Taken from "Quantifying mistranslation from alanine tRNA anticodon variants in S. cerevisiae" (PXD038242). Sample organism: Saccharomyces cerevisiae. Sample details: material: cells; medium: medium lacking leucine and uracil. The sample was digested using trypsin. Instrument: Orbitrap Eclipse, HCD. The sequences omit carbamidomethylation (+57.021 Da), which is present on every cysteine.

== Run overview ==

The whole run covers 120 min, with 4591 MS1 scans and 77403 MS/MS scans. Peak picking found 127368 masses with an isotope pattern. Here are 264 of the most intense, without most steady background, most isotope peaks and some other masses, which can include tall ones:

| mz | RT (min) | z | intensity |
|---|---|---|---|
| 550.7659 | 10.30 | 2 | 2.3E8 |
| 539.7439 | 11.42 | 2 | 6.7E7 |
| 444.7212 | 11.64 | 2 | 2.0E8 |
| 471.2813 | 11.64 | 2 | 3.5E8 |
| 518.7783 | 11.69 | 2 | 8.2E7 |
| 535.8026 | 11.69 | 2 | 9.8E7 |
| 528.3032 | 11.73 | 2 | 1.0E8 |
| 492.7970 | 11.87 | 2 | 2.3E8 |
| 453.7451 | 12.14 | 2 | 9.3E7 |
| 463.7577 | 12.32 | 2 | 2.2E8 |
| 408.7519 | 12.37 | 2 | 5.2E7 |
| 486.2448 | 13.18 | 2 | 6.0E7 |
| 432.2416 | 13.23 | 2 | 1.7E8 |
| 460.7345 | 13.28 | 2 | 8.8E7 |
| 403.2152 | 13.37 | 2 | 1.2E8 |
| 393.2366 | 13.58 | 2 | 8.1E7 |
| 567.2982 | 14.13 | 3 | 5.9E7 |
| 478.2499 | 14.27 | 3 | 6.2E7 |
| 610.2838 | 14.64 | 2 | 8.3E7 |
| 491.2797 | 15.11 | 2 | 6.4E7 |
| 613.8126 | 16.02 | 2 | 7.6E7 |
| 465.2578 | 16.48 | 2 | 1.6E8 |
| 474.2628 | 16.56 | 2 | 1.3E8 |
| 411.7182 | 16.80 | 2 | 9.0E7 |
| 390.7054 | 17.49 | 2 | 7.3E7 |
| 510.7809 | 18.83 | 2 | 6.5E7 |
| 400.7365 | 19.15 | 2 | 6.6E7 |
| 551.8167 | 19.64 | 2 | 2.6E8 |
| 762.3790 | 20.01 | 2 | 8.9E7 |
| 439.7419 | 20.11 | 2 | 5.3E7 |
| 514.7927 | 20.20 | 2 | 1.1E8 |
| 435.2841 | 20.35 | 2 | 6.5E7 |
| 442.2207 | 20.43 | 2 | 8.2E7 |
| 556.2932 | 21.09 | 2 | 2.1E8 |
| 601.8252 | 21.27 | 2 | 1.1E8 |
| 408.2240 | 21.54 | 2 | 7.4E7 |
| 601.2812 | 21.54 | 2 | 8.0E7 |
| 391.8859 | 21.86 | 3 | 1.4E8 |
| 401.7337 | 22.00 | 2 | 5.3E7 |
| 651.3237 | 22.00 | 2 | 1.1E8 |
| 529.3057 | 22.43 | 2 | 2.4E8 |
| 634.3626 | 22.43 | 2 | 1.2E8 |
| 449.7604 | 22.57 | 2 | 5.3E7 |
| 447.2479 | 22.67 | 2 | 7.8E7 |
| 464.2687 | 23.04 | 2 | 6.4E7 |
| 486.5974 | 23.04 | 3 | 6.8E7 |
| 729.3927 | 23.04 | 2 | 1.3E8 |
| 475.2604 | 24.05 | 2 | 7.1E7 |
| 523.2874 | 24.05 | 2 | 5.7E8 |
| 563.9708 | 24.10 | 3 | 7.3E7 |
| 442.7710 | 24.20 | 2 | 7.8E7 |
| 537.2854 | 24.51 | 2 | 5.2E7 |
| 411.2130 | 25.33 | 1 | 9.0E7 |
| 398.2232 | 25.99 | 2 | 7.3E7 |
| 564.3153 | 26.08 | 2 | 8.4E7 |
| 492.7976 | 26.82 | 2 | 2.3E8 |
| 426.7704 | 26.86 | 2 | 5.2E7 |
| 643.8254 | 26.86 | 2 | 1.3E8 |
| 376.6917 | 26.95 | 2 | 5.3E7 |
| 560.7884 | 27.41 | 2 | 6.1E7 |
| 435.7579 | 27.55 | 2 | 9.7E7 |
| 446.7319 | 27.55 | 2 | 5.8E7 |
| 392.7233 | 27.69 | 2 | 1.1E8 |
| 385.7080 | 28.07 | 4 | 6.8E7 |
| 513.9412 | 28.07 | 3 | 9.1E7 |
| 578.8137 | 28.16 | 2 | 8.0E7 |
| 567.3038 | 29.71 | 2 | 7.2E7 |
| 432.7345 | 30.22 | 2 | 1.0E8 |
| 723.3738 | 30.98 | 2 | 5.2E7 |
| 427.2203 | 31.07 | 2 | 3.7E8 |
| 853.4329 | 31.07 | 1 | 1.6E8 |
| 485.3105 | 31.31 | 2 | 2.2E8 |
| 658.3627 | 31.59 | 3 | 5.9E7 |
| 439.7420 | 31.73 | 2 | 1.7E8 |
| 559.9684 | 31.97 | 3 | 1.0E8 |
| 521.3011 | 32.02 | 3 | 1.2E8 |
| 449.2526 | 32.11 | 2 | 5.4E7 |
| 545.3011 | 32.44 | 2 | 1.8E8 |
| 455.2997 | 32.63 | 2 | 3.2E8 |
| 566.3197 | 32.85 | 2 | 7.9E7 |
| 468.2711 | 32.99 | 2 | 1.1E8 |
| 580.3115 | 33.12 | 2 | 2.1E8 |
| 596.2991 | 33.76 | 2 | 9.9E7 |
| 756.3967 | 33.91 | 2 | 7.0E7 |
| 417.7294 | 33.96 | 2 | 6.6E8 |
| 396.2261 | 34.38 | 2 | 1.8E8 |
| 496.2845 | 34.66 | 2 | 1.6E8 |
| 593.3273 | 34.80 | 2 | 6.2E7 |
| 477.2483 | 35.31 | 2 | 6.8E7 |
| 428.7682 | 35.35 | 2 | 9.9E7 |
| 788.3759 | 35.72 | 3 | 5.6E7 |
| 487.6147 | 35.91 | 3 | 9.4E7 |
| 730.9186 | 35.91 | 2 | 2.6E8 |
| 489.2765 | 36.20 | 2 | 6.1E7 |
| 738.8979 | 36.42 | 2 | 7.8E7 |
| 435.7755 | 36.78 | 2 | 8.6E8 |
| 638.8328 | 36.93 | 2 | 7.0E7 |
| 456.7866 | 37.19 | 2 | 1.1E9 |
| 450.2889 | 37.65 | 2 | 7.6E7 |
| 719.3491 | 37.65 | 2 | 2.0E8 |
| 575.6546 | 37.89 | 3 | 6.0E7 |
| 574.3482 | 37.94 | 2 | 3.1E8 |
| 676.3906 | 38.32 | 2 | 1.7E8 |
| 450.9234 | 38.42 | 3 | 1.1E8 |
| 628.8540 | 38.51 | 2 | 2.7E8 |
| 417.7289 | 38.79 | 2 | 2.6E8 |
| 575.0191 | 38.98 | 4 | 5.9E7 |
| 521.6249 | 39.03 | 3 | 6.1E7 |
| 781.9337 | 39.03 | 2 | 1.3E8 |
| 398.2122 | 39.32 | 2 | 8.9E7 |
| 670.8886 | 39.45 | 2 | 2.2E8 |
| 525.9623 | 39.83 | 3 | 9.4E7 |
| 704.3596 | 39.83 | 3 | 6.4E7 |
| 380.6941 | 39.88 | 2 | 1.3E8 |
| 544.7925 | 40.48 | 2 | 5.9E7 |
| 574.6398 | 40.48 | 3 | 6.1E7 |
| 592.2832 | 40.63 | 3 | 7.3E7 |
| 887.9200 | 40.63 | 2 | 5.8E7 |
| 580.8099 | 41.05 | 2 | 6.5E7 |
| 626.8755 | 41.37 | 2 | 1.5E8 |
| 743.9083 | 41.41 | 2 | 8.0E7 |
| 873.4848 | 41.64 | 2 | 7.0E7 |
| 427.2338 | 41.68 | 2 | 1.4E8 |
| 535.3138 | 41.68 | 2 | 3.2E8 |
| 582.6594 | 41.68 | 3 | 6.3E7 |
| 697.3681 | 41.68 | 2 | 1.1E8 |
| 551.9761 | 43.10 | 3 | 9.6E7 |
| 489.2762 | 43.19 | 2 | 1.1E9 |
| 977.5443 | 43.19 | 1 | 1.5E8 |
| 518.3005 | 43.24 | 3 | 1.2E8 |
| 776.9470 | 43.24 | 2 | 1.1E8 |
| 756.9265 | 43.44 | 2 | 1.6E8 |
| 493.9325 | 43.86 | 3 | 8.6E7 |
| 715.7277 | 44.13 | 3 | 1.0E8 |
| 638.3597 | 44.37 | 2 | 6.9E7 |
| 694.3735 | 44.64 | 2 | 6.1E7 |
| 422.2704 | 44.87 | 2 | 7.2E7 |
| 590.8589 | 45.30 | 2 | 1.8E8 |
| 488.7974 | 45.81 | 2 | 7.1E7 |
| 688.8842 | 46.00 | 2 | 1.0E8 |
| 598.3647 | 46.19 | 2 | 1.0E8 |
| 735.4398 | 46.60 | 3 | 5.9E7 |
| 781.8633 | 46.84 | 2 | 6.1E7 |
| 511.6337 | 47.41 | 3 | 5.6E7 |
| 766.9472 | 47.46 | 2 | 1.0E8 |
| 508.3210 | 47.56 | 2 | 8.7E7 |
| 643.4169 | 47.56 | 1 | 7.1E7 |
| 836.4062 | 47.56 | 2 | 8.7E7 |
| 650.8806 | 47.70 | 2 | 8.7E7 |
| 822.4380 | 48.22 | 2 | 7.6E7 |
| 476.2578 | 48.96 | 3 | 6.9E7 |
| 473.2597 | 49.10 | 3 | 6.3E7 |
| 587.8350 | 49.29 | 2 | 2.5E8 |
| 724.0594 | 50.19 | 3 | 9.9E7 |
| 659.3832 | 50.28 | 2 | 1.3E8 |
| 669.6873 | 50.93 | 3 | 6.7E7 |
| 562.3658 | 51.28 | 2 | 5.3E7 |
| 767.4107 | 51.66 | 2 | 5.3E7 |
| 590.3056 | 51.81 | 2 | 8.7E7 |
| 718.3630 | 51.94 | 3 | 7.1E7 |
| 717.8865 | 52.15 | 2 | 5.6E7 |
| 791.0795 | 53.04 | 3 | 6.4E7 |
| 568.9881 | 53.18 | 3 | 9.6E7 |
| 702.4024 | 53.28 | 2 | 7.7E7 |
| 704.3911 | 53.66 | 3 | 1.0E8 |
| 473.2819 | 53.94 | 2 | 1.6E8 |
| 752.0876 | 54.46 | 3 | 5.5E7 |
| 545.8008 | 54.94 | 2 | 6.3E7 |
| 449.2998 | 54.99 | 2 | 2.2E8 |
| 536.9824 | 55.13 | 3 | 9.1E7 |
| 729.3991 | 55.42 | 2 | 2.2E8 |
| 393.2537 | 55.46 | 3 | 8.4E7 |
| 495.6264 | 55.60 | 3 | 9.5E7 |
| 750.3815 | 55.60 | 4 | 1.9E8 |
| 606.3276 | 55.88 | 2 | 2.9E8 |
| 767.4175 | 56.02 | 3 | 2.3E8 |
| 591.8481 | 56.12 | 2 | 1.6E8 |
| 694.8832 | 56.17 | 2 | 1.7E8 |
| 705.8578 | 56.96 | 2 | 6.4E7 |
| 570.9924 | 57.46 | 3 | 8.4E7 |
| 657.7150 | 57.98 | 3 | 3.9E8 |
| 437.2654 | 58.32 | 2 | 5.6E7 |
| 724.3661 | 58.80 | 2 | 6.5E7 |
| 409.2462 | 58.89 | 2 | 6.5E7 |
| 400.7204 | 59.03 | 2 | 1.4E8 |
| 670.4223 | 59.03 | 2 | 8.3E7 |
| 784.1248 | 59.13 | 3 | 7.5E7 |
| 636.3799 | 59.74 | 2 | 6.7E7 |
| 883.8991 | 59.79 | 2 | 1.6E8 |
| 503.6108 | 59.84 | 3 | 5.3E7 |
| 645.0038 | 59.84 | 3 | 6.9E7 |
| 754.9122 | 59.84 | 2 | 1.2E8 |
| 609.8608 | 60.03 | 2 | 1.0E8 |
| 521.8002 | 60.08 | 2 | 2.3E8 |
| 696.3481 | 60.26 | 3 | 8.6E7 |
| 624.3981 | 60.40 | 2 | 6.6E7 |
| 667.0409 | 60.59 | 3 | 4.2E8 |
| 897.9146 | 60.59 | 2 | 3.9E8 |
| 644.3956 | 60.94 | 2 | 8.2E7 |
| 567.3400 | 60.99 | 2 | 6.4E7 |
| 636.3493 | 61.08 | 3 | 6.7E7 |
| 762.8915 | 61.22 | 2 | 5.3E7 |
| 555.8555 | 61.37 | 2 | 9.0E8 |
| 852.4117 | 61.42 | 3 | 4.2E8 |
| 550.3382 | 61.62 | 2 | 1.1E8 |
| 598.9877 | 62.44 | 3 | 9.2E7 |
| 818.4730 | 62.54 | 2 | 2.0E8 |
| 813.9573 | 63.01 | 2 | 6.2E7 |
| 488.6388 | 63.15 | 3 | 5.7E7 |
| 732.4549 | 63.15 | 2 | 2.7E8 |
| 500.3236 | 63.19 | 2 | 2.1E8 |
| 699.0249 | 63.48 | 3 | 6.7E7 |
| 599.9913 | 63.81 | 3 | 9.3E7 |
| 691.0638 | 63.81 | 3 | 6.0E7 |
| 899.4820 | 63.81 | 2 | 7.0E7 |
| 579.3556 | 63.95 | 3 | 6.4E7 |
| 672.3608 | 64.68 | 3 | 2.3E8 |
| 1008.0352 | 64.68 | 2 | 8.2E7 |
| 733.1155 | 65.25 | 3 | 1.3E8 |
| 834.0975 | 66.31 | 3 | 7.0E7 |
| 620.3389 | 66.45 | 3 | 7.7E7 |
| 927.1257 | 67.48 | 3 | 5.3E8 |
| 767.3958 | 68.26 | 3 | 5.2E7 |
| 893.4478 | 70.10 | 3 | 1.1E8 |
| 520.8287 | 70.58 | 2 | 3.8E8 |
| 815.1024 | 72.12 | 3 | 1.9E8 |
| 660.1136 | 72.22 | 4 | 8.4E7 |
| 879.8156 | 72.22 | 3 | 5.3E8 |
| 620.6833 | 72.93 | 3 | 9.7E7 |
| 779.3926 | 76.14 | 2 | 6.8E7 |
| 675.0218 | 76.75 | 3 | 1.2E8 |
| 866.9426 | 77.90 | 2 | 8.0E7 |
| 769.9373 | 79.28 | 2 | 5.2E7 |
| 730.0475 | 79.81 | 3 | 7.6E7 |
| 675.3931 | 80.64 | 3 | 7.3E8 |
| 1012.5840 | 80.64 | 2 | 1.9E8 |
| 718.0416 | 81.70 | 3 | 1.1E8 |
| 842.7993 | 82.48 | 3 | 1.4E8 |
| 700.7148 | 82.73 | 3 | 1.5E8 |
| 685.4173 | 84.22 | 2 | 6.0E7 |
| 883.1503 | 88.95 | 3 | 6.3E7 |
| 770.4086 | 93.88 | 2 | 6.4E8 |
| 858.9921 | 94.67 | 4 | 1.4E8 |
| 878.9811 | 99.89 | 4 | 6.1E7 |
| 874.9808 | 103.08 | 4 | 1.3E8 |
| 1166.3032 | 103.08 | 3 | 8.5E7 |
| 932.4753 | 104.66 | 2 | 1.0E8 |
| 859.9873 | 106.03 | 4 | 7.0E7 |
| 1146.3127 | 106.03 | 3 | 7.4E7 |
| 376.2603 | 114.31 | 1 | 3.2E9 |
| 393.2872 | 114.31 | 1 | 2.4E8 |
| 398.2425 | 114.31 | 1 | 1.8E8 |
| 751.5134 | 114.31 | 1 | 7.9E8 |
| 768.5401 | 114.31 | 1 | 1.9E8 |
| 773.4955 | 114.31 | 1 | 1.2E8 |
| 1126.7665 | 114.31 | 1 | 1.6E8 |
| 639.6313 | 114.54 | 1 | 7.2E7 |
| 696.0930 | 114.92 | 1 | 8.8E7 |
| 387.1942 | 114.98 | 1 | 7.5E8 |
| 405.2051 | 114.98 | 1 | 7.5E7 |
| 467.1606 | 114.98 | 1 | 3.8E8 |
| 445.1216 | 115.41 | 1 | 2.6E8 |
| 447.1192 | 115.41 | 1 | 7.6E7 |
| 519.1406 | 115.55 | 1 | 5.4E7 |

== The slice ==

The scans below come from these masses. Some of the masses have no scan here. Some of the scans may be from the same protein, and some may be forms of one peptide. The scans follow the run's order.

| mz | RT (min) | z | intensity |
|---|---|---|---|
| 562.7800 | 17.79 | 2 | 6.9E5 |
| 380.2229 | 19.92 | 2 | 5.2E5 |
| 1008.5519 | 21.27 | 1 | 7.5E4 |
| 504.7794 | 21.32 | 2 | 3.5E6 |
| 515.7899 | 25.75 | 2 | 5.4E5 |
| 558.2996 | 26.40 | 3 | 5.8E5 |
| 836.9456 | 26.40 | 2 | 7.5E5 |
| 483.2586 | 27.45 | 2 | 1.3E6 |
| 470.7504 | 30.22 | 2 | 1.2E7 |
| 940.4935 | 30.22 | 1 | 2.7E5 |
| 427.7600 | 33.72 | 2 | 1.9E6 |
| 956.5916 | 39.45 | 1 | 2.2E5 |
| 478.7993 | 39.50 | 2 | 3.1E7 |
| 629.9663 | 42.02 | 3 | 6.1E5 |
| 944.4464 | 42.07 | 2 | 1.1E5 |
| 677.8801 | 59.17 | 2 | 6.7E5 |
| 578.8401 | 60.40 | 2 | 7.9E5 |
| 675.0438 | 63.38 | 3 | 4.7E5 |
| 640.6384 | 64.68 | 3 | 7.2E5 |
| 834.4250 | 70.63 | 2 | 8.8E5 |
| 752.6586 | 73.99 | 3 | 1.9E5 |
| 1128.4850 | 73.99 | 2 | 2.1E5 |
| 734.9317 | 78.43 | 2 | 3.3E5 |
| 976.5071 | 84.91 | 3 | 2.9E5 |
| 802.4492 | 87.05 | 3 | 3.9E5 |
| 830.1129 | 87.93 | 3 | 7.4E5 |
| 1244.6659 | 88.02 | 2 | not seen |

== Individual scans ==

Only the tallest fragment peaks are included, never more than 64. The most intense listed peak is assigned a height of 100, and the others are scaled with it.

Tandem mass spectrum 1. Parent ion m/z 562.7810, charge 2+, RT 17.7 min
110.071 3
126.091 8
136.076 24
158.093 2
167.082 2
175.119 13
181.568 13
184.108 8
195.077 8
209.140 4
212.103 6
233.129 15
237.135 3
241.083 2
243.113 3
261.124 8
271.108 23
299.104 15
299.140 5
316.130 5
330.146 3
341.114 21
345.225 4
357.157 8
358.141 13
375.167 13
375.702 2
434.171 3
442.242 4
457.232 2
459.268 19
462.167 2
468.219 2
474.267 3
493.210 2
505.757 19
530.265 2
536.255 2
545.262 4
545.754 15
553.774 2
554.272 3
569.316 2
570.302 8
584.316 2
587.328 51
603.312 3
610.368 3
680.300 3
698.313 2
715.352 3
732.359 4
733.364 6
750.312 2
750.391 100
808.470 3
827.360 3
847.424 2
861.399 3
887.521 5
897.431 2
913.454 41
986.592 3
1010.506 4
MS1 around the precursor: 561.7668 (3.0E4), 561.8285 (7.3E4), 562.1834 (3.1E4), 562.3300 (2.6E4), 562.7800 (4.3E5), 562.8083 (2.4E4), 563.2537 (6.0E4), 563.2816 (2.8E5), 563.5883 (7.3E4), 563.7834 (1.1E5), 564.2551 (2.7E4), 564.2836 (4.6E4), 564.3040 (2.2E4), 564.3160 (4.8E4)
Peaks accounted for:
mz,ion
175.119,y1 +R
345.225,y2 +K[Acetyl]
459.268,y3 +N
587.328,y4 +Q
750.391,y5 +Y
375.702,y5^2
913.454,y6 +Y
457.232,y6^2
1010.506,y7 +P
505.757,y7^2
212.103,b2 +NP
375.167,b3 +Y
158.093,y1-NH3
442.242,y3-NH3
569.316,y4-H2O
570.302,y4-NH3
733.364,y5-NH3
195.077,b2-NH3
357.157,b3-H2O
358.141,b3-NH3
184.108,a2
553.774,p-H2O^2
233.129,internal-PY-CO
261.124,internal-PY
126.091,Imm-K(ac)-NH3
136.076,Imm-Y
554.272,p-H2O^2+i
Peptide candidates:
1. NPYYQNK[Acetyl]R	99%
From: RNA-binding protein MRN1 (MRN1, Q08925)

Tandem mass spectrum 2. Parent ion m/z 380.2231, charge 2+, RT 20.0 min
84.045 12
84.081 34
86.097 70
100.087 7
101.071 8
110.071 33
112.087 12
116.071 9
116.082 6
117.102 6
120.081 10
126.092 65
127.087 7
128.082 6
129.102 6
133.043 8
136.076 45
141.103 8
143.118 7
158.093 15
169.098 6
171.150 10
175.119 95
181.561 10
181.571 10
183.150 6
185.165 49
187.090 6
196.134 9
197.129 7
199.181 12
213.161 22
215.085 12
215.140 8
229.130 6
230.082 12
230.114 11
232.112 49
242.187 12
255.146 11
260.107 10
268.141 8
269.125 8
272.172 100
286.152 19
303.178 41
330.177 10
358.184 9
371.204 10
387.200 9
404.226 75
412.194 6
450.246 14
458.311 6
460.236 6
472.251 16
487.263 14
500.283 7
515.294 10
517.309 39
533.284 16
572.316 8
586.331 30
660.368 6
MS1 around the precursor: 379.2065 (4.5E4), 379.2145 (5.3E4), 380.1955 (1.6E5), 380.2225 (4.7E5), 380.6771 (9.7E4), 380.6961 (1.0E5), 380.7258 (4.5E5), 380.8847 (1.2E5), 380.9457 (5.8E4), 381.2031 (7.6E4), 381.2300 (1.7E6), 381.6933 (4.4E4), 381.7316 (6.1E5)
Peaks accounted for: nothing assigned
Peptide candidates: none found

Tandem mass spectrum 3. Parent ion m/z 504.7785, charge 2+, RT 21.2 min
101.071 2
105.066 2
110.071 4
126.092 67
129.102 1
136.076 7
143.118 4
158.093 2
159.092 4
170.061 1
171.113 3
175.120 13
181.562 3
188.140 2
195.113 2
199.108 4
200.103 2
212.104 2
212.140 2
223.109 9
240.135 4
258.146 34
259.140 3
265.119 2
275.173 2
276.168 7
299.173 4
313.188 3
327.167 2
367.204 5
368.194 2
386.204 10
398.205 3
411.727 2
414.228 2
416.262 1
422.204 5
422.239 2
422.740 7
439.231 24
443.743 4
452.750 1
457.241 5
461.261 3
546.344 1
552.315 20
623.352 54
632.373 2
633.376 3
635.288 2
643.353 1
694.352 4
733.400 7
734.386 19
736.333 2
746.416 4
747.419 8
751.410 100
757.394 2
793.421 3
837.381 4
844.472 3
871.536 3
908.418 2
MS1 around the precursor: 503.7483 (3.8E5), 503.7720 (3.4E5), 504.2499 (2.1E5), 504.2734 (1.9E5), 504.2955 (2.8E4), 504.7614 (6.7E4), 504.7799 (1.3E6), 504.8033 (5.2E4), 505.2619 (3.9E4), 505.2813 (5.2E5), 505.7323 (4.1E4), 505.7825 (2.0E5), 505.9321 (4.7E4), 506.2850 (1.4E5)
Peaks accounted for:
mz,ion
175.120,y1 +R
276.168,y2 +T
439.231,y3 +Y
552.315,y4 +I
623.352,y5 +A
751.410,y6 +Q
461.261,y7^2 +K[Acetyl]
258.146,b2 +SK[Acetyl]
386.204,b3 +Q
457.241,b4 +A
158.093,y1-NH3
259.140,y2-NH3
422.204,y3-NH3
734.386,y6-NH3
452.750,y7-NH3^2
240.135,b2-H2O
368.194,b3-H2O
200.103,internal-QA
265.119,internal-YT
299.173,internal-K[Acetyl]Q
313.188,internal-QAI
101.071,Imm-Q
126.092,Imm-K(ac)-NH3
136.076,Imm-Y
143.118,Imm-K(ac)
Peptide candidates:
1. SK[Acetyl]QAIYTR	99%
From: Small ribosomal subunit protein eS25A (RPS25A, Q3E792) (or a close relative)

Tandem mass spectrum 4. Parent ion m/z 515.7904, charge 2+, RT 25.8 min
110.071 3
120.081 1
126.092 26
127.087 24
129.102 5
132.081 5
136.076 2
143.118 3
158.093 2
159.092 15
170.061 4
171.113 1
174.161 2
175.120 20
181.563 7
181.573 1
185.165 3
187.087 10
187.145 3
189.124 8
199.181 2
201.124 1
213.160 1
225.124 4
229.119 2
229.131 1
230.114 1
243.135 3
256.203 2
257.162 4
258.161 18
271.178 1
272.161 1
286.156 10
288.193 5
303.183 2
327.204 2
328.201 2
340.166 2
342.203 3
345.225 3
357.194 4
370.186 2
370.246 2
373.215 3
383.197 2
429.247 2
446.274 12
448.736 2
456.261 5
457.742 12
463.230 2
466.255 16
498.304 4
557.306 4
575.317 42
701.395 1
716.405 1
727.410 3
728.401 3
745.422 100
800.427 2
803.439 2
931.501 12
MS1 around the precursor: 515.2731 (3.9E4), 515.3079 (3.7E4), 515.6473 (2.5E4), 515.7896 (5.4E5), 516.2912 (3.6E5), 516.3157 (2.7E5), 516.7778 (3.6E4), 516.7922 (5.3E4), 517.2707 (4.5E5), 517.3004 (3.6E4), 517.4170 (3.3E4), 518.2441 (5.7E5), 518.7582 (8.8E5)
Peaks accounted for:
mz,ion
175.120,y1 +R
345.225,y2 +K[Acetyl]
446.274,y3 +T
575.317,y4 +E
745.422,y5 +K[Acetyl]
373.215,y5^2
931.501,y6 +W
466.255,y6^2
286.156,b2 +VW
456.261,b3 +K[Acetyl]
158.093,y1-NH3
328.201,y2-NH3
429.247,y3-NH3
557.306,y4-H2O
727.410,y5-H2O
728.401,y5-NH3
457.742,y6-NH3^2
258.161,a2
272.161,internal-TK[Acetyl]
357.194,internal-WK[Acetyl]
126.092,Imm-K(ac)-NH3
143.118,Imm-K(ac)
159.092,Imm-W
Peptide candidates:
1. VWK[Acetyl]ETK[Acetyl]R	90%
From: MICOS subunit MIC26 (MIC26, P50087)

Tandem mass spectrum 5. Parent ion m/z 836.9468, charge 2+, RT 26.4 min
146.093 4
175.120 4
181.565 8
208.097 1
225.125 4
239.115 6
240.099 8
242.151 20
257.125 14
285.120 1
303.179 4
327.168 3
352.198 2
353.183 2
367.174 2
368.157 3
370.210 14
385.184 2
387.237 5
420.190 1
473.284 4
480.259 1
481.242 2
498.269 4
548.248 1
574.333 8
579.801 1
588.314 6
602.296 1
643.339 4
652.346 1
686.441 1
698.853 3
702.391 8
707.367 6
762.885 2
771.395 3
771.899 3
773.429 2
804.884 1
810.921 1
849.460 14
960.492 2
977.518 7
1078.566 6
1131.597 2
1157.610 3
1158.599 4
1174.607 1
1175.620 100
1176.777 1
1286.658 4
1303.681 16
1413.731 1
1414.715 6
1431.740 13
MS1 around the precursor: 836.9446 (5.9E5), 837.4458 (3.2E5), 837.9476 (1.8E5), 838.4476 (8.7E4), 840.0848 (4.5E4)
Peaks accounted for:
mz,ion
175.120,y1 +R
303.179,y2 +Q
473.284,y3 +K[Acetyl]
574.333,y4 +T
702.391,y5 +Q
849.460,y6 +F
977.518,y7 +Q
1078.566,y8 +T
1175.620,y9 +P
588.314,y9^2
1303.681,y10 +Q
652.346,y10^2
1431.740,y11 +Q
242.151,b2 +IQ
370.210,b3 +Q
498.269,b4 +Q
960.492,y7-NH3
1157.610,y9-H2O
1158.599,y9-NH3
579.801,y9-NH3^2
1286.658,y10-NH3
643.339,y10-H2O^2
1413.731,y11-H2O
1414.715,y11-NH3
707.367,y11-H2O^2
771.395,y12-H2O^2
225.125,b2-NH3
352.198,b3-H2O
353.183,b3-NH3
480.259,b4-H2O
481.242,b4-NH3
257.125,internal-QQ
327.168,internal-QPT
385.184,internal-QQQ
602.296,internal-PTQFQ
771.899,y12-H2O^2+i
Peptide candidates:
1. IQQQPTQFQTK[Acetyl]QR	99%
From: RNA-binding protein MRN1 (MRN1, Q08925)

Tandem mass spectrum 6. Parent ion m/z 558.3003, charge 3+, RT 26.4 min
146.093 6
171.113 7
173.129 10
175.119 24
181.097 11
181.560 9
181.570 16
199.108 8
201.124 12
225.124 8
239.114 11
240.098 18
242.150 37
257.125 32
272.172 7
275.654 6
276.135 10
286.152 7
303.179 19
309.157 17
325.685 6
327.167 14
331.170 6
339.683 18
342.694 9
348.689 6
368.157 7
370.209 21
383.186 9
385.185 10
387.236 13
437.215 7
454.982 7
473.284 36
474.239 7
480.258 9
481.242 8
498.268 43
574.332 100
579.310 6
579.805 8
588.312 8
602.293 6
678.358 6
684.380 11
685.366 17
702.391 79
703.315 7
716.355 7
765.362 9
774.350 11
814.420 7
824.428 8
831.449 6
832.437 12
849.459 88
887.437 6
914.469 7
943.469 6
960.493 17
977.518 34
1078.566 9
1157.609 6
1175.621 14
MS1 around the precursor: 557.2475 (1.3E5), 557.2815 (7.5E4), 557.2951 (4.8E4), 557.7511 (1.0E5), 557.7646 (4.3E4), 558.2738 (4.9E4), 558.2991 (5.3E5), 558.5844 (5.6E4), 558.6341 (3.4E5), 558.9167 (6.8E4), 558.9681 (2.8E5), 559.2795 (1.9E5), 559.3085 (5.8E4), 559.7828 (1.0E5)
The same neutral mass as scan 5, in a different charge state and at about the same time. Recurring here: scan 5's y3, y4, y5, y6, y7, y8, y9 and y9^2.
Peaks accounted for:
mz,ion
175.119,y1 +R
303.179,y2 +Q
473.284,y3 +K[Acetyl]
574.332,y4 +T
702.391,y5 +Q
849.459,y6 +F
977.518,y7 +Q
1078.566,y8 +T
1175.621,y9 +P
588.312,y9^2
242.150,b2 +IQ
370.209,b3 +Q
498.268,b4 +Q
824.428,b7 +PTQ
286.152,y2-NH3
684.380,y5-H2O
685.366,y5-NH3
342.694,y5-H2O^2
831.449,y6-H2O
832.437,y6-NH3
960.493,y7-NH3
1157.609,y9-H2O
579.310,y9-H2O^2
579.805,y9-NH3^2
225.124,b2-NH3
480.258,b4-H2O
481.242,b4-NH3
678.358,b6-H2O
171.113,internal-PT-CO
181.097,internal-PT-H2O
199.108,internal-PT
257.125,internal-QQ
276.135,internal-QF
309.157,internal-QPT-H2O
327.167,internal-QPT
385.185,internal-QQQ
474.239,internal-PTQF
602.293,internal-PTQFQ
Peptide candidates:
1. IQQQPTQFQTK[Acetyl]QR	99%
From: RNA-binding protein MRN1 (MRN1, Q08925)

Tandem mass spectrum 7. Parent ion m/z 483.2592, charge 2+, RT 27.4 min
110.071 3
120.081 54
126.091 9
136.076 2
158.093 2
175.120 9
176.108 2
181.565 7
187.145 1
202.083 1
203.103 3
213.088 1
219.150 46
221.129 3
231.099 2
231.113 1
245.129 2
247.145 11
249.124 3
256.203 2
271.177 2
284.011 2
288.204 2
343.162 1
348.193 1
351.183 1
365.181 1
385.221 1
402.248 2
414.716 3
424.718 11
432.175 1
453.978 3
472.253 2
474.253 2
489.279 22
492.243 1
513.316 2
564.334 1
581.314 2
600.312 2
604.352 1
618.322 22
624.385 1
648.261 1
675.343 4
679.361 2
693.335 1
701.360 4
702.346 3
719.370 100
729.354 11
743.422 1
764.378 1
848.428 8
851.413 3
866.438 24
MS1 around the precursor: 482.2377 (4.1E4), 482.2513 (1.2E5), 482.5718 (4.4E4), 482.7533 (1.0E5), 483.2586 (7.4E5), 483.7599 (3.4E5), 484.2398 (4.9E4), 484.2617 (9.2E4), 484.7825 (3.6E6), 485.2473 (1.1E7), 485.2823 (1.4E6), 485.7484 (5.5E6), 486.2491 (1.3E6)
Peaks accounted for:
mz,ion
175.120,y1 +R
288.204,y2 +L
402.248,y3 +N
489.279,y4 +S
618.322,y5 +E
719.370,y6 +T
866.438,y7 +F
247.145,b2 +VF
348.193,b3 +T
158.093,y1-NH3
271.177,y2-NH3
385.221,y3-NH3
472.253,y4-NH3
600.312,y5-H2O
701.360,y6-H2O
702.346,y6-NH3
351.183,y6-H2O^2
848.428,y7-H2O
424.718,y7-H2O^2
219.150,a2
474.253,p-H2O^2
202.083,internal-SN
203.103,internal-TE-CO
213.088,internal-TE-H2O
221.129,internal-FT-CO
231.099,internal-TE
231.113,internal-FT-H2O
249.124,internal-FT
432.175,internal-TESN
120.081,Imm-F
Peptide candidates:
1. VFTESNLR	99%
From: RNA-binding protein MRN1 (MRN1, Q08925)

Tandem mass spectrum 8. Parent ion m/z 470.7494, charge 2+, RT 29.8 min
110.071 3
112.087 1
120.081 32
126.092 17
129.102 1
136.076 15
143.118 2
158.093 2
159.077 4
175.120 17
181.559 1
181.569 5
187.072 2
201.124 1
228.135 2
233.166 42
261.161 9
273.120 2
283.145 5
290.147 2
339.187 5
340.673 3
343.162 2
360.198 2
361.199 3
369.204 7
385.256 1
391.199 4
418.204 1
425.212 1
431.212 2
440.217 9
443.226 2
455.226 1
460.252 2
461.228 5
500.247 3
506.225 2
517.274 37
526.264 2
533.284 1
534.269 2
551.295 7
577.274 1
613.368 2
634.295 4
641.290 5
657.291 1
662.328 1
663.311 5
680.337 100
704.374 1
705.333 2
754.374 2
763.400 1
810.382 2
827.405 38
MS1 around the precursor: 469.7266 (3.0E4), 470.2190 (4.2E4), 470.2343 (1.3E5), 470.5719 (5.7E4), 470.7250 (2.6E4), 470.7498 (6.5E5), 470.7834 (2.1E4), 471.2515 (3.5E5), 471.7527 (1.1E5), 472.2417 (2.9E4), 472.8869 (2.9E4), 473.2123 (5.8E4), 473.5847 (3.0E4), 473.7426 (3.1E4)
Peaks accounted for:
mz,ion
175.120,y1 +R
290.147,y2 +D
460.252,y3 +K[Acetyl]
517.274,y4 +G
680.337,y5 +Y
340.673,y5^2
827.405,y6 +F
261.161,b2 +IF
158.093,y1-NH3
273.120,y2-NH3
443.226,y3-NH3
500.247,y4-NH3
662.328,y5-H2O
663.311,y5-NH3
810.382,y6-NH3
233.166,a2
228.135,internal-GK[Acetyl]
343.162,internal-GK[Acetyl]D
391.199,internal-YGK[Acetyl]
506.225,internal-YGK[Acetyl]D
112.087,Imm-R-NH3
120.081,Imm-F
126.092,Imm-K(ac)-NH3
136.076,Imm-Y
143.118,Imm-K(ac)
Peptide candidates:
1. IFYGK[Acetyl]DR	98%
From: RNA-binding protein MRN1 (MRN1, Q08925)

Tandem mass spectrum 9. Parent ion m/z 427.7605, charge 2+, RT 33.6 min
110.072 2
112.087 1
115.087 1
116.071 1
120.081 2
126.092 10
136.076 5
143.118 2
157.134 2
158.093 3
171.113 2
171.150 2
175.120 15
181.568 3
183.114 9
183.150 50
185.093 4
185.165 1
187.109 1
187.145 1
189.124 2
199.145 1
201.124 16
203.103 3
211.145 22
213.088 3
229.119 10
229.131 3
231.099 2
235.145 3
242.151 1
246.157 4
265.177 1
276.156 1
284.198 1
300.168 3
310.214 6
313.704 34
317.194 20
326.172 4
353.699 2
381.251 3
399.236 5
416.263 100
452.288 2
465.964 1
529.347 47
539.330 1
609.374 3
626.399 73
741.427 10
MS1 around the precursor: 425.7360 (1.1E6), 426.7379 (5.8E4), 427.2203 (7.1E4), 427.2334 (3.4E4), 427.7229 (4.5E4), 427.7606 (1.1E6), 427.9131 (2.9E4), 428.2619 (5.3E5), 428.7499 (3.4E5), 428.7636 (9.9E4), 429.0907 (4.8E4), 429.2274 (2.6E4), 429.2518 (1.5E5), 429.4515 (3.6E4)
Peaks accounted for:
mz,ion
175.120,y1 +R
246.157,y2 +A
317.194,y3 +A
416.263,y4 +V
529.347,y5 +I
265.177,y5^2
626.399,y6 +P
313.704,y6^2
741.427,y7 +D
229.119,b2 +ID
326.172,b3 +P
158.093,y1-NH3
229.131,y2-NH3
300.168,y3-NH3
399.236,y4-NH3
609.374,y6-NH3
201.124,a2
143.118,internal-VA-CO
171.113,internal-VA
183.150,internal-PI-CO
185.093,internal-DP-CO
211.145,internal-PI
213.088,internal-DP
242.151,internal-VAA
284.198,internal-IVA
310.214,internal-PIV
381.251,internal-PIVA
452.288,internal-PIVAA
112.087,Imm-R-NH3
Peptide candidates:
1. IDPIVAAR	99%
From: RNA-binding protein MRN1 (MRN1, Q08925)

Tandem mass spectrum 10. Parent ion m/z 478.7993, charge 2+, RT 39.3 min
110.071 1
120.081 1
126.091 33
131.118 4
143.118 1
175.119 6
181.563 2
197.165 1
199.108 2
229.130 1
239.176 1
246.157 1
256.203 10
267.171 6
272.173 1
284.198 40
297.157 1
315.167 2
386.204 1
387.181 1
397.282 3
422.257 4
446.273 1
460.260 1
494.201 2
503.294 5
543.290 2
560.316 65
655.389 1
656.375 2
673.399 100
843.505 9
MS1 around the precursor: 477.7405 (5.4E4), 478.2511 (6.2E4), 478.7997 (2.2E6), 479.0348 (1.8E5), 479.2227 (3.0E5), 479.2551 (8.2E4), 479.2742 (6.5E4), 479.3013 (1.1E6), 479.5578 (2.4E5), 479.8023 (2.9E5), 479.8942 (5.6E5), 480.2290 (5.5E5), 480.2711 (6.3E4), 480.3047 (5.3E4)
Peaks accounted for:
mz,ion
175.119,y1 +R
246.157,y2 +A
446.273,y4 +SL
503.294,y5 +G
560.316,y6 +G
673.399,y7 +I
843.505,y8 +K[Acetyl]
422.257,y8^2
284.198,b2 +LK[Acetyl]
397.282,b3 +I
229.130,y2-NH3
543.290,y6-NH3
655.389,y7-H2O
656.375,y7-NH3
267.171,b2-NH3
256.203,a2
315.167,internal-IGGS
126.091,Imm-K(ac)-NH3
143.118,Imm-K(ac)
Peptide candidates:
1. LK[Acetyl]IGGSLAR	99%
From: Small ribosomal subunit protein eS25A (RPS25A, Q3E792) (or a close relative)

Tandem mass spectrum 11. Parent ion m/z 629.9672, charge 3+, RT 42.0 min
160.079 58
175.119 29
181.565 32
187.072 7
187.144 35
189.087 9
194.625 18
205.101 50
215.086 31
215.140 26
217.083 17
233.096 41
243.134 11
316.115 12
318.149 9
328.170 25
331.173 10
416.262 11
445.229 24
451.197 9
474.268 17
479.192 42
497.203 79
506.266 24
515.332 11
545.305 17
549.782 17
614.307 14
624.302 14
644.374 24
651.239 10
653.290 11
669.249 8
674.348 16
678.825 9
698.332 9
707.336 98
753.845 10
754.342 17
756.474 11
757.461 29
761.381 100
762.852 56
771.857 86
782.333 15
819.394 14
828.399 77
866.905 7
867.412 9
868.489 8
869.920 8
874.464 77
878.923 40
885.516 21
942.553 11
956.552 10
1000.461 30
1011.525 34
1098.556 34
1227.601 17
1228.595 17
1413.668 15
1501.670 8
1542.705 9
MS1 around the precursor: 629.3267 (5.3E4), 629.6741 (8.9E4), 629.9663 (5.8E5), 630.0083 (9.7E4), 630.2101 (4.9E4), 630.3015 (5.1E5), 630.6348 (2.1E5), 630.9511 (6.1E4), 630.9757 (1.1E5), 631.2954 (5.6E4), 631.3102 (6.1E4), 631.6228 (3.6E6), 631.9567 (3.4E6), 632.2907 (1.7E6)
Peaks accounted for:
mz,ion
175.119,y1 +R
416.262,y3 +QL
545.305,y4 +E
674.348,y5 +E
761.381,y6 +S
874.464,y7 +L
1011.525,y8 +H
506.266,y8^2
1098.556,y9 +S
549.782,y9^2
1227.601,y10 +E
614.307,y10^2
678.825,y11^2 +E
1413.668,y12 +G
707.336,y12^2
1542.705,y13 +E
771.857,y13^2
828.399,y14^2 +I
878.923,y15^2 +T
233.096,b2 +MT
698.332,y12-H2O^2
762.852,y13-H2O^2
819.394,y14-H2O^2
869.920,y15-H2O^2
215.086,b2-H2O
328.170,b3-H2O
205.101,a2
187.072,internal-EG
187.144,internal-TI-CO
189.087,internal-ES-CO
215.140,internal-TI
217.083,internal-ES
243.134,internal-IE
316.115,internal-EGE
1228.595,y10+i
Peptide candidates:
1. MTIEGEESHLSEEQLR	99%
From: RNA-binding protein MRN1 (MRN1, Q08925)

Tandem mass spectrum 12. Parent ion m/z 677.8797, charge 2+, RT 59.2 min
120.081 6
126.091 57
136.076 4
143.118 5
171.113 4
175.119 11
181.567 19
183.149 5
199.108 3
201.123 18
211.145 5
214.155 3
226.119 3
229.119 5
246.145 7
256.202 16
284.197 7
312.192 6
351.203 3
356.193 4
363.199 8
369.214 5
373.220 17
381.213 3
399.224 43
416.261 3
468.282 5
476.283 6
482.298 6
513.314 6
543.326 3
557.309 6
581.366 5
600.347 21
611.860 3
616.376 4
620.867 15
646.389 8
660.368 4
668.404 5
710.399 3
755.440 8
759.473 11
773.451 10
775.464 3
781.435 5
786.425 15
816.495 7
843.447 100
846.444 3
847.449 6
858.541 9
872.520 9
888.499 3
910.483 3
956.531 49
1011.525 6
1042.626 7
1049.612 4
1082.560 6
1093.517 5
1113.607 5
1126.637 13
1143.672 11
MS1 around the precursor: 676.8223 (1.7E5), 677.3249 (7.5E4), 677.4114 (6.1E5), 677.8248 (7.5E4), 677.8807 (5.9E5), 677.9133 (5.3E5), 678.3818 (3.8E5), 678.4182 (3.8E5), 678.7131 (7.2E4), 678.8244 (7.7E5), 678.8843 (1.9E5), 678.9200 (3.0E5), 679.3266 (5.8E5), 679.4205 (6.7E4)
Peaks accounted for:
mz,ion
175.119,y1 +R
373.220,y3 +PT
543.326,y4 +K[Acetyl]
600.347,y5 +G
786.425,y6 +W
843.447,y7 +G
956.531,y8 +I
1126.637,y9 +K[Acetyl]
229.119,b2 +DI
399.224,b3 +K[Acetyl]
356.193,y3-NH3
381.213,b3-H2O
201.123,a2
171.113,internal-IG
199.108,internal-PT
256.202,internal-IK[Acetyl]-CO
284.197,internal-IK[Acetyl]
351.203,internal-K[Acetyl]PT-H2O
369.214,internal-K[Acetyl]PT
126.091,Imm-K(ac)-NH3
143.118,Imm-K(ac)
Peptide candidates:
1. DIK[Acetyl]IGWGK[Acetyl]PTR	90%
From: RNA-binding protein MRN1 (MRN1, Q08925)

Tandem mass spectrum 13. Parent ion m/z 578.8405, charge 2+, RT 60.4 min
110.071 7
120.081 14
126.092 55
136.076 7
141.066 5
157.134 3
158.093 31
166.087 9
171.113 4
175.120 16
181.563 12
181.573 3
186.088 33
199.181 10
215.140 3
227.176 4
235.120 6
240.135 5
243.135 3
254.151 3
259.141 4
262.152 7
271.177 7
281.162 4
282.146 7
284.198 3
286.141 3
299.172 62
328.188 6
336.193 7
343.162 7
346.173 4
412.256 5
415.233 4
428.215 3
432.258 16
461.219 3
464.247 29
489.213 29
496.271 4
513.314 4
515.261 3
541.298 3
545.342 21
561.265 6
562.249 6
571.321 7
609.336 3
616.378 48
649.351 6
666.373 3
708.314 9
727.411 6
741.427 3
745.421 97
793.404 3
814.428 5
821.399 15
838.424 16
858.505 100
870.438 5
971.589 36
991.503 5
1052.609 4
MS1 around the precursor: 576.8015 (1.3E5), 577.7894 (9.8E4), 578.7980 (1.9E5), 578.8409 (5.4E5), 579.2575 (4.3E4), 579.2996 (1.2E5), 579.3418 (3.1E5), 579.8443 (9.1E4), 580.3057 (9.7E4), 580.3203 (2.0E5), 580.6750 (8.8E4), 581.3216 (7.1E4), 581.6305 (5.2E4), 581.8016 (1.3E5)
Peaks accounted for:
mz,ion
175.120,y1 +R
262.152,y2 +S
432.258,y3 +K[Acetyl]
545.342,y4 +I
616.378,y5 +A
745.421,y6 +E
858.505,y7 +L
971.589,y8 +L
186.088,b2 +NA
299.172,b3 +L
412.256,b4 +L
541.298,b5 +E
415.233,y3-NH3
727.411,y6-H2O
281.162,b3-H2O
282.146,b3-NH3
158.093,a2
271.177,a3
199.181,internal-LL-CO
215.140,internal-LE-CO
227.176,internal-LL
243.135,internal-LE
284.198,internal-IK[Acetyl]
126.092,Imm-K(ac)-NH3
Peptide candidates:
1. NALLEAIK[Acetyl]SR	99%
From: Small ribosomal subunit protein uS2m (MRP4, P32902)

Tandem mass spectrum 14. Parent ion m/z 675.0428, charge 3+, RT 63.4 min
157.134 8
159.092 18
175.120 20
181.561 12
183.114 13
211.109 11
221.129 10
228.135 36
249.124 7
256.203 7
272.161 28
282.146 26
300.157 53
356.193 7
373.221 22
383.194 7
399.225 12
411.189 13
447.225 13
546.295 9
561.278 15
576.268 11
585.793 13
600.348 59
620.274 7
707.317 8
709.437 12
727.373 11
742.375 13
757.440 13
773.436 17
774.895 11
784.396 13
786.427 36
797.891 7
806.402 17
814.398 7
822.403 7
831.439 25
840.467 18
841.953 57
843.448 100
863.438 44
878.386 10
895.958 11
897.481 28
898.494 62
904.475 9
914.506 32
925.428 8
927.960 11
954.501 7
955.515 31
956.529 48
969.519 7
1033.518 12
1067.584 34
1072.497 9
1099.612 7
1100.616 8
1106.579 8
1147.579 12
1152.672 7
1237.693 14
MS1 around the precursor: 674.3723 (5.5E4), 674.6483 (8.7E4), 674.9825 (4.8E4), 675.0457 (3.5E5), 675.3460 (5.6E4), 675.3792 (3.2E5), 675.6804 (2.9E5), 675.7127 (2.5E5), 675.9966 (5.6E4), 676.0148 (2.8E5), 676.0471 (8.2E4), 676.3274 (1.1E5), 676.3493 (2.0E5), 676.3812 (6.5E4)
Compared with scan 12, this peptide measures about 668.36 Da heavier. Shared peaks include scan 12's y1, y3, y5, y6, y7 and y8. Moved by the same mass: scan 12's b2 to 897.481 (b8 here), b3 to 1067.584 (b9 here).
Peaks accounted for:
mz,ion
175.120,y1 +R
373.221,y3 +PT
600.348,y5 +GK[Acetyl]
786.427,y6 +W
843.448,y7 +G
956.529,y8 +I
841.953,y14^2
898.494,y15^2 +I
955.515,y16^2 +N
228.135,b2 +LN
784.396,b7
897.481,b8 +I
1067.584,b9 +K[Acetyl]
1237.693,b11 +IG
356.193,y3-NH3
211.109,b2-NH3
399.225,internal-DIK[Acetyl]
159.092,Imm-W
Peptide candidates:
1. LNIGDRDIK[Acetyl]IGWGK[Acetyl]PTR	90%
From: RNA-binding protein MRN1 (MRN1, Q08925)

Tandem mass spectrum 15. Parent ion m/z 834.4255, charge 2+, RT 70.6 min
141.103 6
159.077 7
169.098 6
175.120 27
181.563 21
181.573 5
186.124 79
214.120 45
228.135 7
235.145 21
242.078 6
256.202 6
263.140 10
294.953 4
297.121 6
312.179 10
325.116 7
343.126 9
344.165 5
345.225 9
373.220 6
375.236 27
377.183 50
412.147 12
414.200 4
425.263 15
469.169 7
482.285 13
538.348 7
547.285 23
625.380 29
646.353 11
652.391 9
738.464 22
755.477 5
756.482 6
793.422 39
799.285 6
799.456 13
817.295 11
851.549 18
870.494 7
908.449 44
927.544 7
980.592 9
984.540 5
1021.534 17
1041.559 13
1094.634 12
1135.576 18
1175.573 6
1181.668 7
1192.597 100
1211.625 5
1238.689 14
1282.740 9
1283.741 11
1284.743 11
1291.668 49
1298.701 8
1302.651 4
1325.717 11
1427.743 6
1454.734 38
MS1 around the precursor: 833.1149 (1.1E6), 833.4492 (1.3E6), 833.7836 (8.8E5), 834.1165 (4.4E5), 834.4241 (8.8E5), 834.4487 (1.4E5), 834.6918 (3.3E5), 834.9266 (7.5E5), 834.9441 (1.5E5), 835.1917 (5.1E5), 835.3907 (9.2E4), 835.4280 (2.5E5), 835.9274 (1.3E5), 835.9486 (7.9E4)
Peaks accounted for:
mz,ion
175.120,y1 +R
375.236,y3 +SL
547.285,y5 +GD
646.353,y6 +V
793.422,y7 +F
908.449,y8 +D
1021.534,y9 +I
1135.576,y10 +N
1192.597,y11 +G
1291.668,y12 +V
1454.734,y13 +Y
214.120,b2 +NV
377.183,b3 +Y
1175.573,y11-NH3
186.124,a2
228.135,internal-NI
235.145,internal-VY-CO
263.140,internal-VY
Peptide candidates:
1. NVYVGNIDFVGDSLR	99%
From: RNA-binding protein MRN1 (MRN1, Q08925)

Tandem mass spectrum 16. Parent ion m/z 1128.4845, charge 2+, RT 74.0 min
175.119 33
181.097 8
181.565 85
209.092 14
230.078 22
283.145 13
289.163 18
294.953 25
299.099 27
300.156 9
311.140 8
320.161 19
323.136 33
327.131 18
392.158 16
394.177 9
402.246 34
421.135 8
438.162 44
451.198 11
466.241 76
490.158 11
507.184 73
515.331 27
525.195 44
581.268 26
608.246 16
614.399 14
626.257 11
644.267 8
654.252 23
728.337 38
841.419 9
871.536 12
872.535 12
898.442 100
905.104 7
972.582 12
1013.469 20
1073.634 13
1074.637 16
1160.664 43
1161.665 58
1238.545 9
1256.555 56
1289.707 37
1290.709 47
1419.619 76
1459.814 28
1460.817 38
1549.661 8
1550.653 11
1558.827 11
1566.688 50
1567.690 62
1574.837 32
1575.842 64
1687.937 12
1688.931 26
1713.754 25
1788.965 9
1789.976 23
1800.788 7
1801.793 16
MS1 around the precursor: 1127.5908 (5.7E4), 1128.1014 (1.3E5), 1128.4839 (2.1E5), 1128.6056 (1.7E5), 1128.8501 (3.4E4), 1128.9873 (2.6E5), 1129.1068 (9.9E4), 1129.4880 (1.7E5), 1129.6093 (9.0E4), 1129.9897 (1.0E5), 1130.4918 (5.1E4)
Peaks accounted for:
mz,ion
175.119,y1 +R
466.241,y3 +YQ
581.268,y4 +D
728.337,y5 +F
841.419,y6 +I
898.442,y7 +G
1013.469,y8 +D
1256.555,y10 +EN
1419.619,y11 +Y
1566.688,y12 +F
1713.754,y13 +F
1800.788,y14 +S
1238.545,y10-H2O
1549.661,y12-NH3
209.092,b2-H2O
323.136,b3-H2O
438.162,b4-H2O
525.195,b5-H2O
327.131,internal-PND
1550.653,y12-NH3+i
1567.690,y12+i
1801.793,y14+i
Peptide candidates:
1. EPNDSFFYENDGIFDYQR	99%
From: RNA-binding protein MRN1 (MRN1, Q08925)

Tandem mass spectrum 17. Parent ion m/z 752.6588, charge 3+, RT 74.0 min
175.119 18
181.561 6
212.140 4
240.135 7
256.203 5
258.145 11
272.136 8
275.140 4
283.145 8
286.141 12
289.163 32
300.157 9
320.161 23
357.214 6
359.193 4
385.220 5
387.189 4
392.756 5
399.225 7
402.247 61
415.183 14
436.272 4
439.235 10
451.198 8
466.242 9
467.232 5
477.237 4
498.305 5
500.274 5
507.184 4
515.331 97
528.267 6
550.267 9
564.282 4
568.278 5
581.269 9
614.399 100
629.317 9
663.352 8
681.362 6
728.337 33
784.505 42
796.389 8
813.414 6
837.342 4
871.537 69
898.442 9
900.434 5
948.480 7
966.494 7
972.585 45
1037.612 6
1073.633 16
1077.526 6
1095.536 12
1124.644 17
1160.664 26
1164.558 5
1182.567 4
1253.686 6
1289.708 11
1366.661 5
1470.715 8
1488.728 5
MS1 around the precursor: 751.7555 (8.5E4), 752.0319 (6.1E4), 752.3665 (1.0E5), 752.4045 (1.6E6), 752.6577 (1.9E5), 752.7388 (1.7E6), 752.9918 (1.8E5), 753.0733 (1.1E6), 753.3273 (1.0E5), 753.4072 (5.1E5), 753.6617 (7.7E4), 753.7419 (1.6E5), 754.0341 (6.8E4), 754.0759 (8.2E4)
Same neutral mass as scan 16, at another charge and at about the same time. The peaks in common include that scan's y1, y3, y4, y5 and y7.
Peaks accounted for:
mz,ion
175.119,y1 +R
466.242,y3 +YQ
581.269,y4 +D
728.337,y5 +F
898.442,y7 +GI
837.342,b7
Peptide candidates:
1. EPNDSFFYENDGIFDYQR	90%
From: RNA-binding protein MRN1 (MRN1, Q08925)

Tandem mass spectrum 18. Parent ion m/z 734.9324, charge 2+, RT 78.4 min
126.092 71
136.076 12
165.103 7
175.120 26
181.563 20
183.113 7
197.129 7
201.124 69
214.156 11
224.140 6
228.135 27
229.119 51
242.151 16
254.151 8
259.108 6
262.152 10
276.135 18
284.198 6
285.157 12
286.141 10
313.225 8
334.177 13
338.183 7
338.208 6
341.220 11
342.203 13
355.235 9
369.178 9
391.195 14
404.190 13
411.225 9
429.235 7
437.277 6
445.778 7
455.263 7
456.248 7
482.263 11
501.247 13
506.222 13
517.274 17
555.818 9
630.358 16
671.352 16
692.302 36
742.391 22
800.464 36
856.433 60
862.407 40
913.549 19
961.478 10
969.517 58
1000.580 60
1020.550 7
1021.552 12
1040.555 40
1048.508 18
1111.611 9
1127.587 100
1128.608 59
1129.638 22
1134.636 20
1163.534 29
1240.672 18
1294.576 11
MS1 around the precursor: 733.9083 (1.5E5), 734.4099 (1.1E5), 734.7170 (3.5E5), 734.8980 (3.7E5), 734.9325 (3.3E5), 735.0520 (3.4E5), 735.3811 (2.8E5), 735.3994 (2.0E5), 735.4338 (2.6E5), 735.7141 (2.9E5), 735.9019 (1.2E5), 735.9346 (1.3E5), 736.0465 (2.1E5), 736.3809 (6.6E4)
Peaks accounted for:
mz,ion
175.120,y1 +R
404.190,y3 +ND
517.274,y4 +L
630.358,y5 +L
800.464,y6 +K[Acetyl]
913.549,y7 +I
1000.580,y8 +S
228.135,b3 +GGL
341.220,b4 +L
1111.611,y9-NH3
555.818,y9-H2O^2
313.225,a4
126.092,Imm-K(ac)-NH3
Peptide candidates:
1. GGLLQSIK[Acetyl]LLNDR	99%
From: RNA-binding protein MRN1 (MRN1, Q08925)

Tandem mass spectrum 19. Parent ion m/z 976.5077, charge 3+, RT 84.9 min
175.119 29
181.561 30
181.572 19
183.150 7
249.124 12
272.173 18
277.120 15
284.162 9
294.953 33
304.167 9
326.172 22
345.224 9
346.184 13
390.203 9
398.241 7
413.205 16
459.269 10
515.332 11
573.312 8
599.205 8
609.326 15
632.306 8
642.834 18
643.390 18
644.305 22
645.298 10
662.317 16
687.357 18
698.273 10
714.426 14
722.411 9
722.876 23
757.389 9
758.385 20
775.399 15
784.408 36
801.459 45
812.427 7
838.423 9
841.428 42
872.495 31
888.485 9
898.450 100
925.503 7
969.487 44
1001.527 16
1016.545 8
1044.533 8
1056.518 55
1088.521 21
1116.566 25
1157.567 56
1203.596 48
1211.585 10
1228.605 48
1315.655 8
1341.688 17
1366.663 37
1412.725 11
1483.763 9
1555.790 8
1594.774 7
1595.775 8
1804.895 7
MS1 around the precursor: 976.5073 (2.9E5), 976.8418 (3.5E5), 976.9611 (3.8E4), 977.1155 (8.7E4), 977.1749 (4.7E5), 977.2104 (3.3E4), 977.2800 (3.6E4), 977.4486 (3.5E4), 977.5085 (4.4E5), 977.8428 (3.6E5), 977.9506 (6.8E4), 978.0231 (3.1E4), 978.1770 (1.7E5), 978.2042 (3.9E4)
Peaks accounted for:
mz,ion
175.119,y1 +R
346.184,y3 +GN
459.269,y4 +L
573.312,y5 +N
687.357,y6 +N
784.408,y7 +P
841.428,y8 +G
898.450,y9 +G
969.487,y10 +A
1056.518,y11 +S
1157.567,y12 +T
1228.605,y13 +A
1341.688,y14 +I
1412.725,y15 +A
1483.763,y16 +A
277.120,b2 +EF
390.203,b3 +I
662.317,b6 +SNA
775.399,b7 +L
888.485,b8 +L
1016.545,b9 +Q
1211.585,y13-NH3
644.305,b6-H2O
757.389,b7-H2O
249.124,a2
Peptide candidates:
1. EFISNALLQQSAAAAAIATSAGGPNNLGNR	99%
From: RNA-binding protein MRN1 (MRN1, Q08925)

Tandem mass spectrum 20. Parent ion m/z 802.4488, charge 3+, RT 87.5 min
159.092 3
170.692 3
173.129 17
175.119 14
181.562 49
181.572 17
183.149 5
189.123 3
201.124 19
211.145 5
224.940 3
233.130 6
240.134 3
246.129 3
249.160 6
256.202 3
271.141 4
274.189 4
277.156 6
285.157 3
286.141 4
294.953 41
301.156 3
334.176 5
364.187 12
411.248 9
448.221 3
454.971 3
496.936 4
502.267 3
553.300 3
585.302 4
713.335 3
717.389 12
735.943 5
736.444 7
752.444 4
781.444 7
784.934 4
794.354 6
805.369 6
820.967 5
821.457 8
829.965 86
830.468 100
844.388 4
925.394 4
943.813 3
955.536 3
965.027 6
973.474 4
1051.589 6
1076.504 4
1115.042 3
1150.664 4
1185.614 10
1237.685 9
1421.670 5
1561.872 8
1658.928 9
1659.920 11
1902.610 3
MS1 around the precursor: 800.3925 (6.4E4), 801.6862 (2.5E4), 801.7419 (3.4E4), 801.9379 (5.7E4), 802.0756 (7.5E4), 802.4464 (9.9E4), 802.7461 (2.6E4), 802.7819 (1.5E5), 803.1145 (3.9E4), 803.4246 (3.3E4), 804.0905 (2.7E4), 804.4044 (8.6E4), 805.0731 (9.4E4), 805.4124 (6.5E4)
Peaks accounted for:
mz,ion
175.119,y1 +R
274.189,y2 +V
411.248,y3 +H
752.444,y6 +LLD
1051.589,y8 +K[Acetyl]E
1150.664,y9 +V
1237.685,y10 +S
1561.872,y13 +PNL
781.444,y13^2
1658.928,y14 +P
829.965,y14^2
965.027,y17^2 +GNV
201.124,b2 +TV
364.187,b3 +Y
820.967,y14-H2O^2
821.457,y14-NH3^2
173.129,a2
271.141,internal-GNV
285.157,internal-LGN
334.176,internal-YLG
448.221,internal-YLGN
830.468,y14^2+i
1659.920,y14+i
Peptide candidates:
1. TVYLGNVPPNLSVK[Acetyl]ELLDHVR	99%
From: RNA-binding protein MRN1 (MRN1, Q08925)

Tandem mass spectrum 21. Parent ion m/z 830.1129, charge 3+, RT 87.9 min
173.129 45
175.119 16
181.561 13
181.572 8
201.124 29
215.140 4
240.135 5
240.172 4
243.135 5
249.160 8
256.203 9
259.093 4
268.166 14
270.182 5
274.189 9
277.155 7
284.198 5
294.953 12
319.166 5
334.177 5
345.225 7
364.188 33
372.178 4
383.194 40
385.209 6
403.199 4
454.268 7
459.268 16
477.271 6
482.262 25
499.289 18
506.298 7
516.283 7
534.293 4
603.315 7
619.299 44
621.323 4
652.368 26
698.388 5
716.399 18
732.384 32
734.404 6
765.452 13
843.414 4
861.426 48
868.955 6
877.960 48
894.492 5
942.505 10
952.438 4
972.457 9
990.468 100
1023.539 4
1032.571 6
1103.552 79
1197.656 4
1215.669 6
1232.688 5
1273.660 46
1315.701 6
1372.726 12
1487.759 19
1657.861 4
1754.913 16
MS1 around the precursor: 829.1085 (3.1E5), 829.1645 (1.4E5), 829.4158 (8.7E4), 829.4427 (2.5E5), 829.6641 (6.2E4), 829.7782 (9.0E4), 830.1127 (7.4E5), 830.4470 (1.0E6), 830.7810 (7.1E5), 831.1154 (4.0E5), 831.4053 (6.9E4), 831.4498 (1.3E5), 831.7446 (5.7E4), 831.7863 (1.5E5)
Peaks accounted for:
mz,ion
175.119,y1 +R
274.189,y2 +V
345.225,y3 +A
459.268,y4 +N
619.299,y5 +C
732.384,y6 +I
861.426,y7 +E
990.468,y8 +E
1103.552,y9 +I
1273.660,y10 +K[Acetyl]
1372.726,y11 +V
1487.759,y12 +D
1657.861,y13 +K[Acetyl]
1754.913,y14 +P
877.960,y14^2
201.124,b2 +TV
364.188,b3 +Y
477.271,b4 +L
534.293,b5 +G
621.323,b6 +S
734.404,b7 +L
1215.669,b11
843.414,y7-H2O
972.457,y8-H2O
868.955,y14-H2O^2
516.283,b5-H2O
603.315,b6-H2O
716.399,b7-H2O
1197.656,b11-H2O
173.129,a2
506.298,a5
215.140,internal-IE-CO
240.172,internal-PK[Acetyl]-CO
243.135,internal-IE
249.160,internal-YL-CO
256.203,internal-K[Acetyl]I-CO
259.093,internal-EE
268.166,internal-PK[Acetyl]
270.182,internal-VK[Acetyl]
277.155,internal-YL
284.198,internal-K[Acetyl]I
334.177,internal-YLG
372.178,internal-IEE
383.194,internal-PK[Acetyl]D
385.209,internal-K[Acetyl]DV
482.262,internal-PK[Acetyl]DV
652.368,internal-PK[Acetyl]DVK[Acetyl]
765.452,internal-PK[Acetyl]DVK[Acetyl]I
Peptide candidates:
1. TVYLGSLPK[Acetyl]DVK[Acetyl]IEEICNAVR	90%
From: RNA-binding protein MRN1 (MRN1, Q08925)

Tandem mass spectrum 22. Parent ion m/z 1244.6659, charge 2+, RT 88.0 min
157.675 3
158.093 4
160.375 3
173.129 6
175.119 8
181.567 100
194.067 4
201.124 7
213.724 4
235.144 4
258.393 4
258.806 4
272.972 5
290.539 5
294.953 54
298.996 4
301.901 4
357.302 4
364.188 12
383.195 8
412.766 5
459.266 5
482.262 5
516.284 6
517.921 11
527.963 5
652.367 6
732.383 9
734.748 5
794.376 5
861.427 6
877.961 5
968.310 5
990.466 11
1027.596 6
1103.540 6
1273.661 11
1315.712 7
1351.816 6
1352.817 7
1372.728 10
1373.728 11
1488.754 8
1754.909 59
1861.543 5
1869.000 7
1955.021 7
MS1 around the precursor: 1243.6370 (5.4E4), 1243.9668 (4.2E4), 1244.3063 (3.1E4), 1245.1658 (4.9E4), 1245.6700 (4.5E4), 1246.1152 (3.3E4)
The same neutral mass as scan 21, in a different charge state and at about the same time. Recurring here: that scan's y4, y6, y7, y8, y10, y11, y14 and y14^2.
Peaks accounted for:
mz,ion
175.119,y1 +R
459.266,y4 +NAV
732.383,y6 +IC
861.427,y7 +E
990.466,y8 +E
1273.661,y10 +K[Acetyl]I
1372.728,y11 +V
1754.909,y14 +PK[Acetyl]D
877.961,y14^2
1955.021,y16 +SL
201.124,b2 +TV
364.188,b3 +Y
158.093,y1-NH3
516.284,b5-H2O
173.129,a2
383.195,internal-PK[Acetyl]D
482.262,internal-PK[Acetyl]DV
652.367,internal-PK[Acetyl]DVK[Acetyl]
1373.728,y11+i
Peptide candidates:
1. TVYLGSLPK[Acetyl]DVK[Acetyl]IEEICNAVR	90%
From: RNA-binding protein MRN1 (MRN1, Q08925)

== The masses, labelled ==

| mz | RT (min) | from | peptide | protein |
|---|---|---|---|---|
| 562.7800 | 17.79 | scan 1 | NPYYQNK[Acetyl]R | MRN1 |
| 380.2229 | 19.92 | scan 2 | unknown | - |
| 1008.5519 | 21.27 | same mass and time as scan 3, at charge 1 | SK[Acetyl]QAIYTR | RPS25A (or a close relative) |
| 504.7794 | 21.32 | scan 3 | SK[Acetyl]QAIYTR | RPS25A (or a close relative) |
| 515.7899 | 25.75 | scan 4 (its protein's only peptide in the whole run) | VWK[Acetyl]ETK[Acetyl]R | MIC26 (rests on one peptide) |
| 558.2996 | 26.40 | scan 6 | IQQQPTQFQTK[Acetyl]QR | MRN1 |
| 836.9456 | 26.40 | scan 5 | IQQQPTQFQTK[Acetyl]QR | MRN1 |
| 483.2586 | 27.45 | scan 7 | VFTESNLR | MRN1 |
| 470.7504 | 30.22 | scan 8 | IFYGK[Acetyl]DR | MRN1 |
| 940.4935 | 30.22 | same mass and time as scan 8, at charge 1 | IFYGK[Acetyl]DR | MRN1 |
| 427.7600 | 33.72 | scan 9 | IDPIVAAR | MRN1 |
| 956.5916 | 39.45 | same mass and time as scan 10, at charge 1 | LK[Acetyl]IGGSLAR | RPS25A (or a close relative) |
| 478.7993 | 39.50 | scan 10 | LK[Acetyl]IGGSLAR | RPS25A (or a close relative) |
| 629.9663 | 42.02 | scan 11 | MTIEGEESHLSEEQLR | MRN1 |
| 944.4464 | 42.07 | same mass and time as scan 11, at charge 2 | MTIEGEESHLSEEQLR | MRN1 |
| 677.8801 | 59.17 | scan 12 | DIK[Acetyl]IGWGK[Acetyl]PTR | MRN1 |
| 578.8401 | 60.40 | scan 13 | NALLEAIK[Acetyl]SR | MRP4 |
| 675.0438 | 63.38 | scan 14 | LNIGDRDIK[Acetyl]IGWGK[Acetyl]PTR | MRN1 |
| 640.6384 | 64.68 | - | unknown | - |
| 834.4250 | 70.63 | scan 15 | NVYVGNIDFVGDSLR | MRN1 |
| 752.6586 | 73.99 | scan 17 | EPNDSFFYENDGIFDYQR | MRN1 |
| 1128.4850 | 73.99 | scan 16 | EPNDSFFYENDGIFDYQR | MRN1 |
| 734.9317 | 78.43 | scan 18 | GGLLQSIK[Acetyl]LLNDR | MRN1 |
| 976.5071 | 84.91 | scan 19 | EFISNALLQQSAAAAAIATSAGGPNNLGNR | MRN1 |
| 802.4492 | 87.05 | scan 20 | TVYLGNVPPNLSVK[Acetyl]ELLDHVR | MRN1 |
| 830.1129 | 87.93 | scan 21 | TVYLGSLPK[Acetyl]DVK[Acetyl]IEEICNAVR | MRN1 |
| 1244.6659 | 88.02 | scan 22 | TVYLGSLPK[Acetyl]DVK[Acetyl]IEEICNAVR | MRN1 |

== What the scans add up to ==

- Scans 1, 5, 6, 7, 8, 9, 11, 12, 14, 15, 16, 17, 18, 19, 20, 21 and 22: 14 peptides of RNA-binding protein MRN1 (MRN1, Q08925). These scans cover residues 83-113, 202-222, 260-284, 299-314, 356-370, 402-465, 523-537 and 541-548 of its 612 residues.
- Scans 3 and 10: 2 peptides of Small ribosomal subunit protein eS25A (RPS25A, Q3E792). These scans cover residues 69-77 and 96-103 of its 108 residues. Each could also come from a close relative.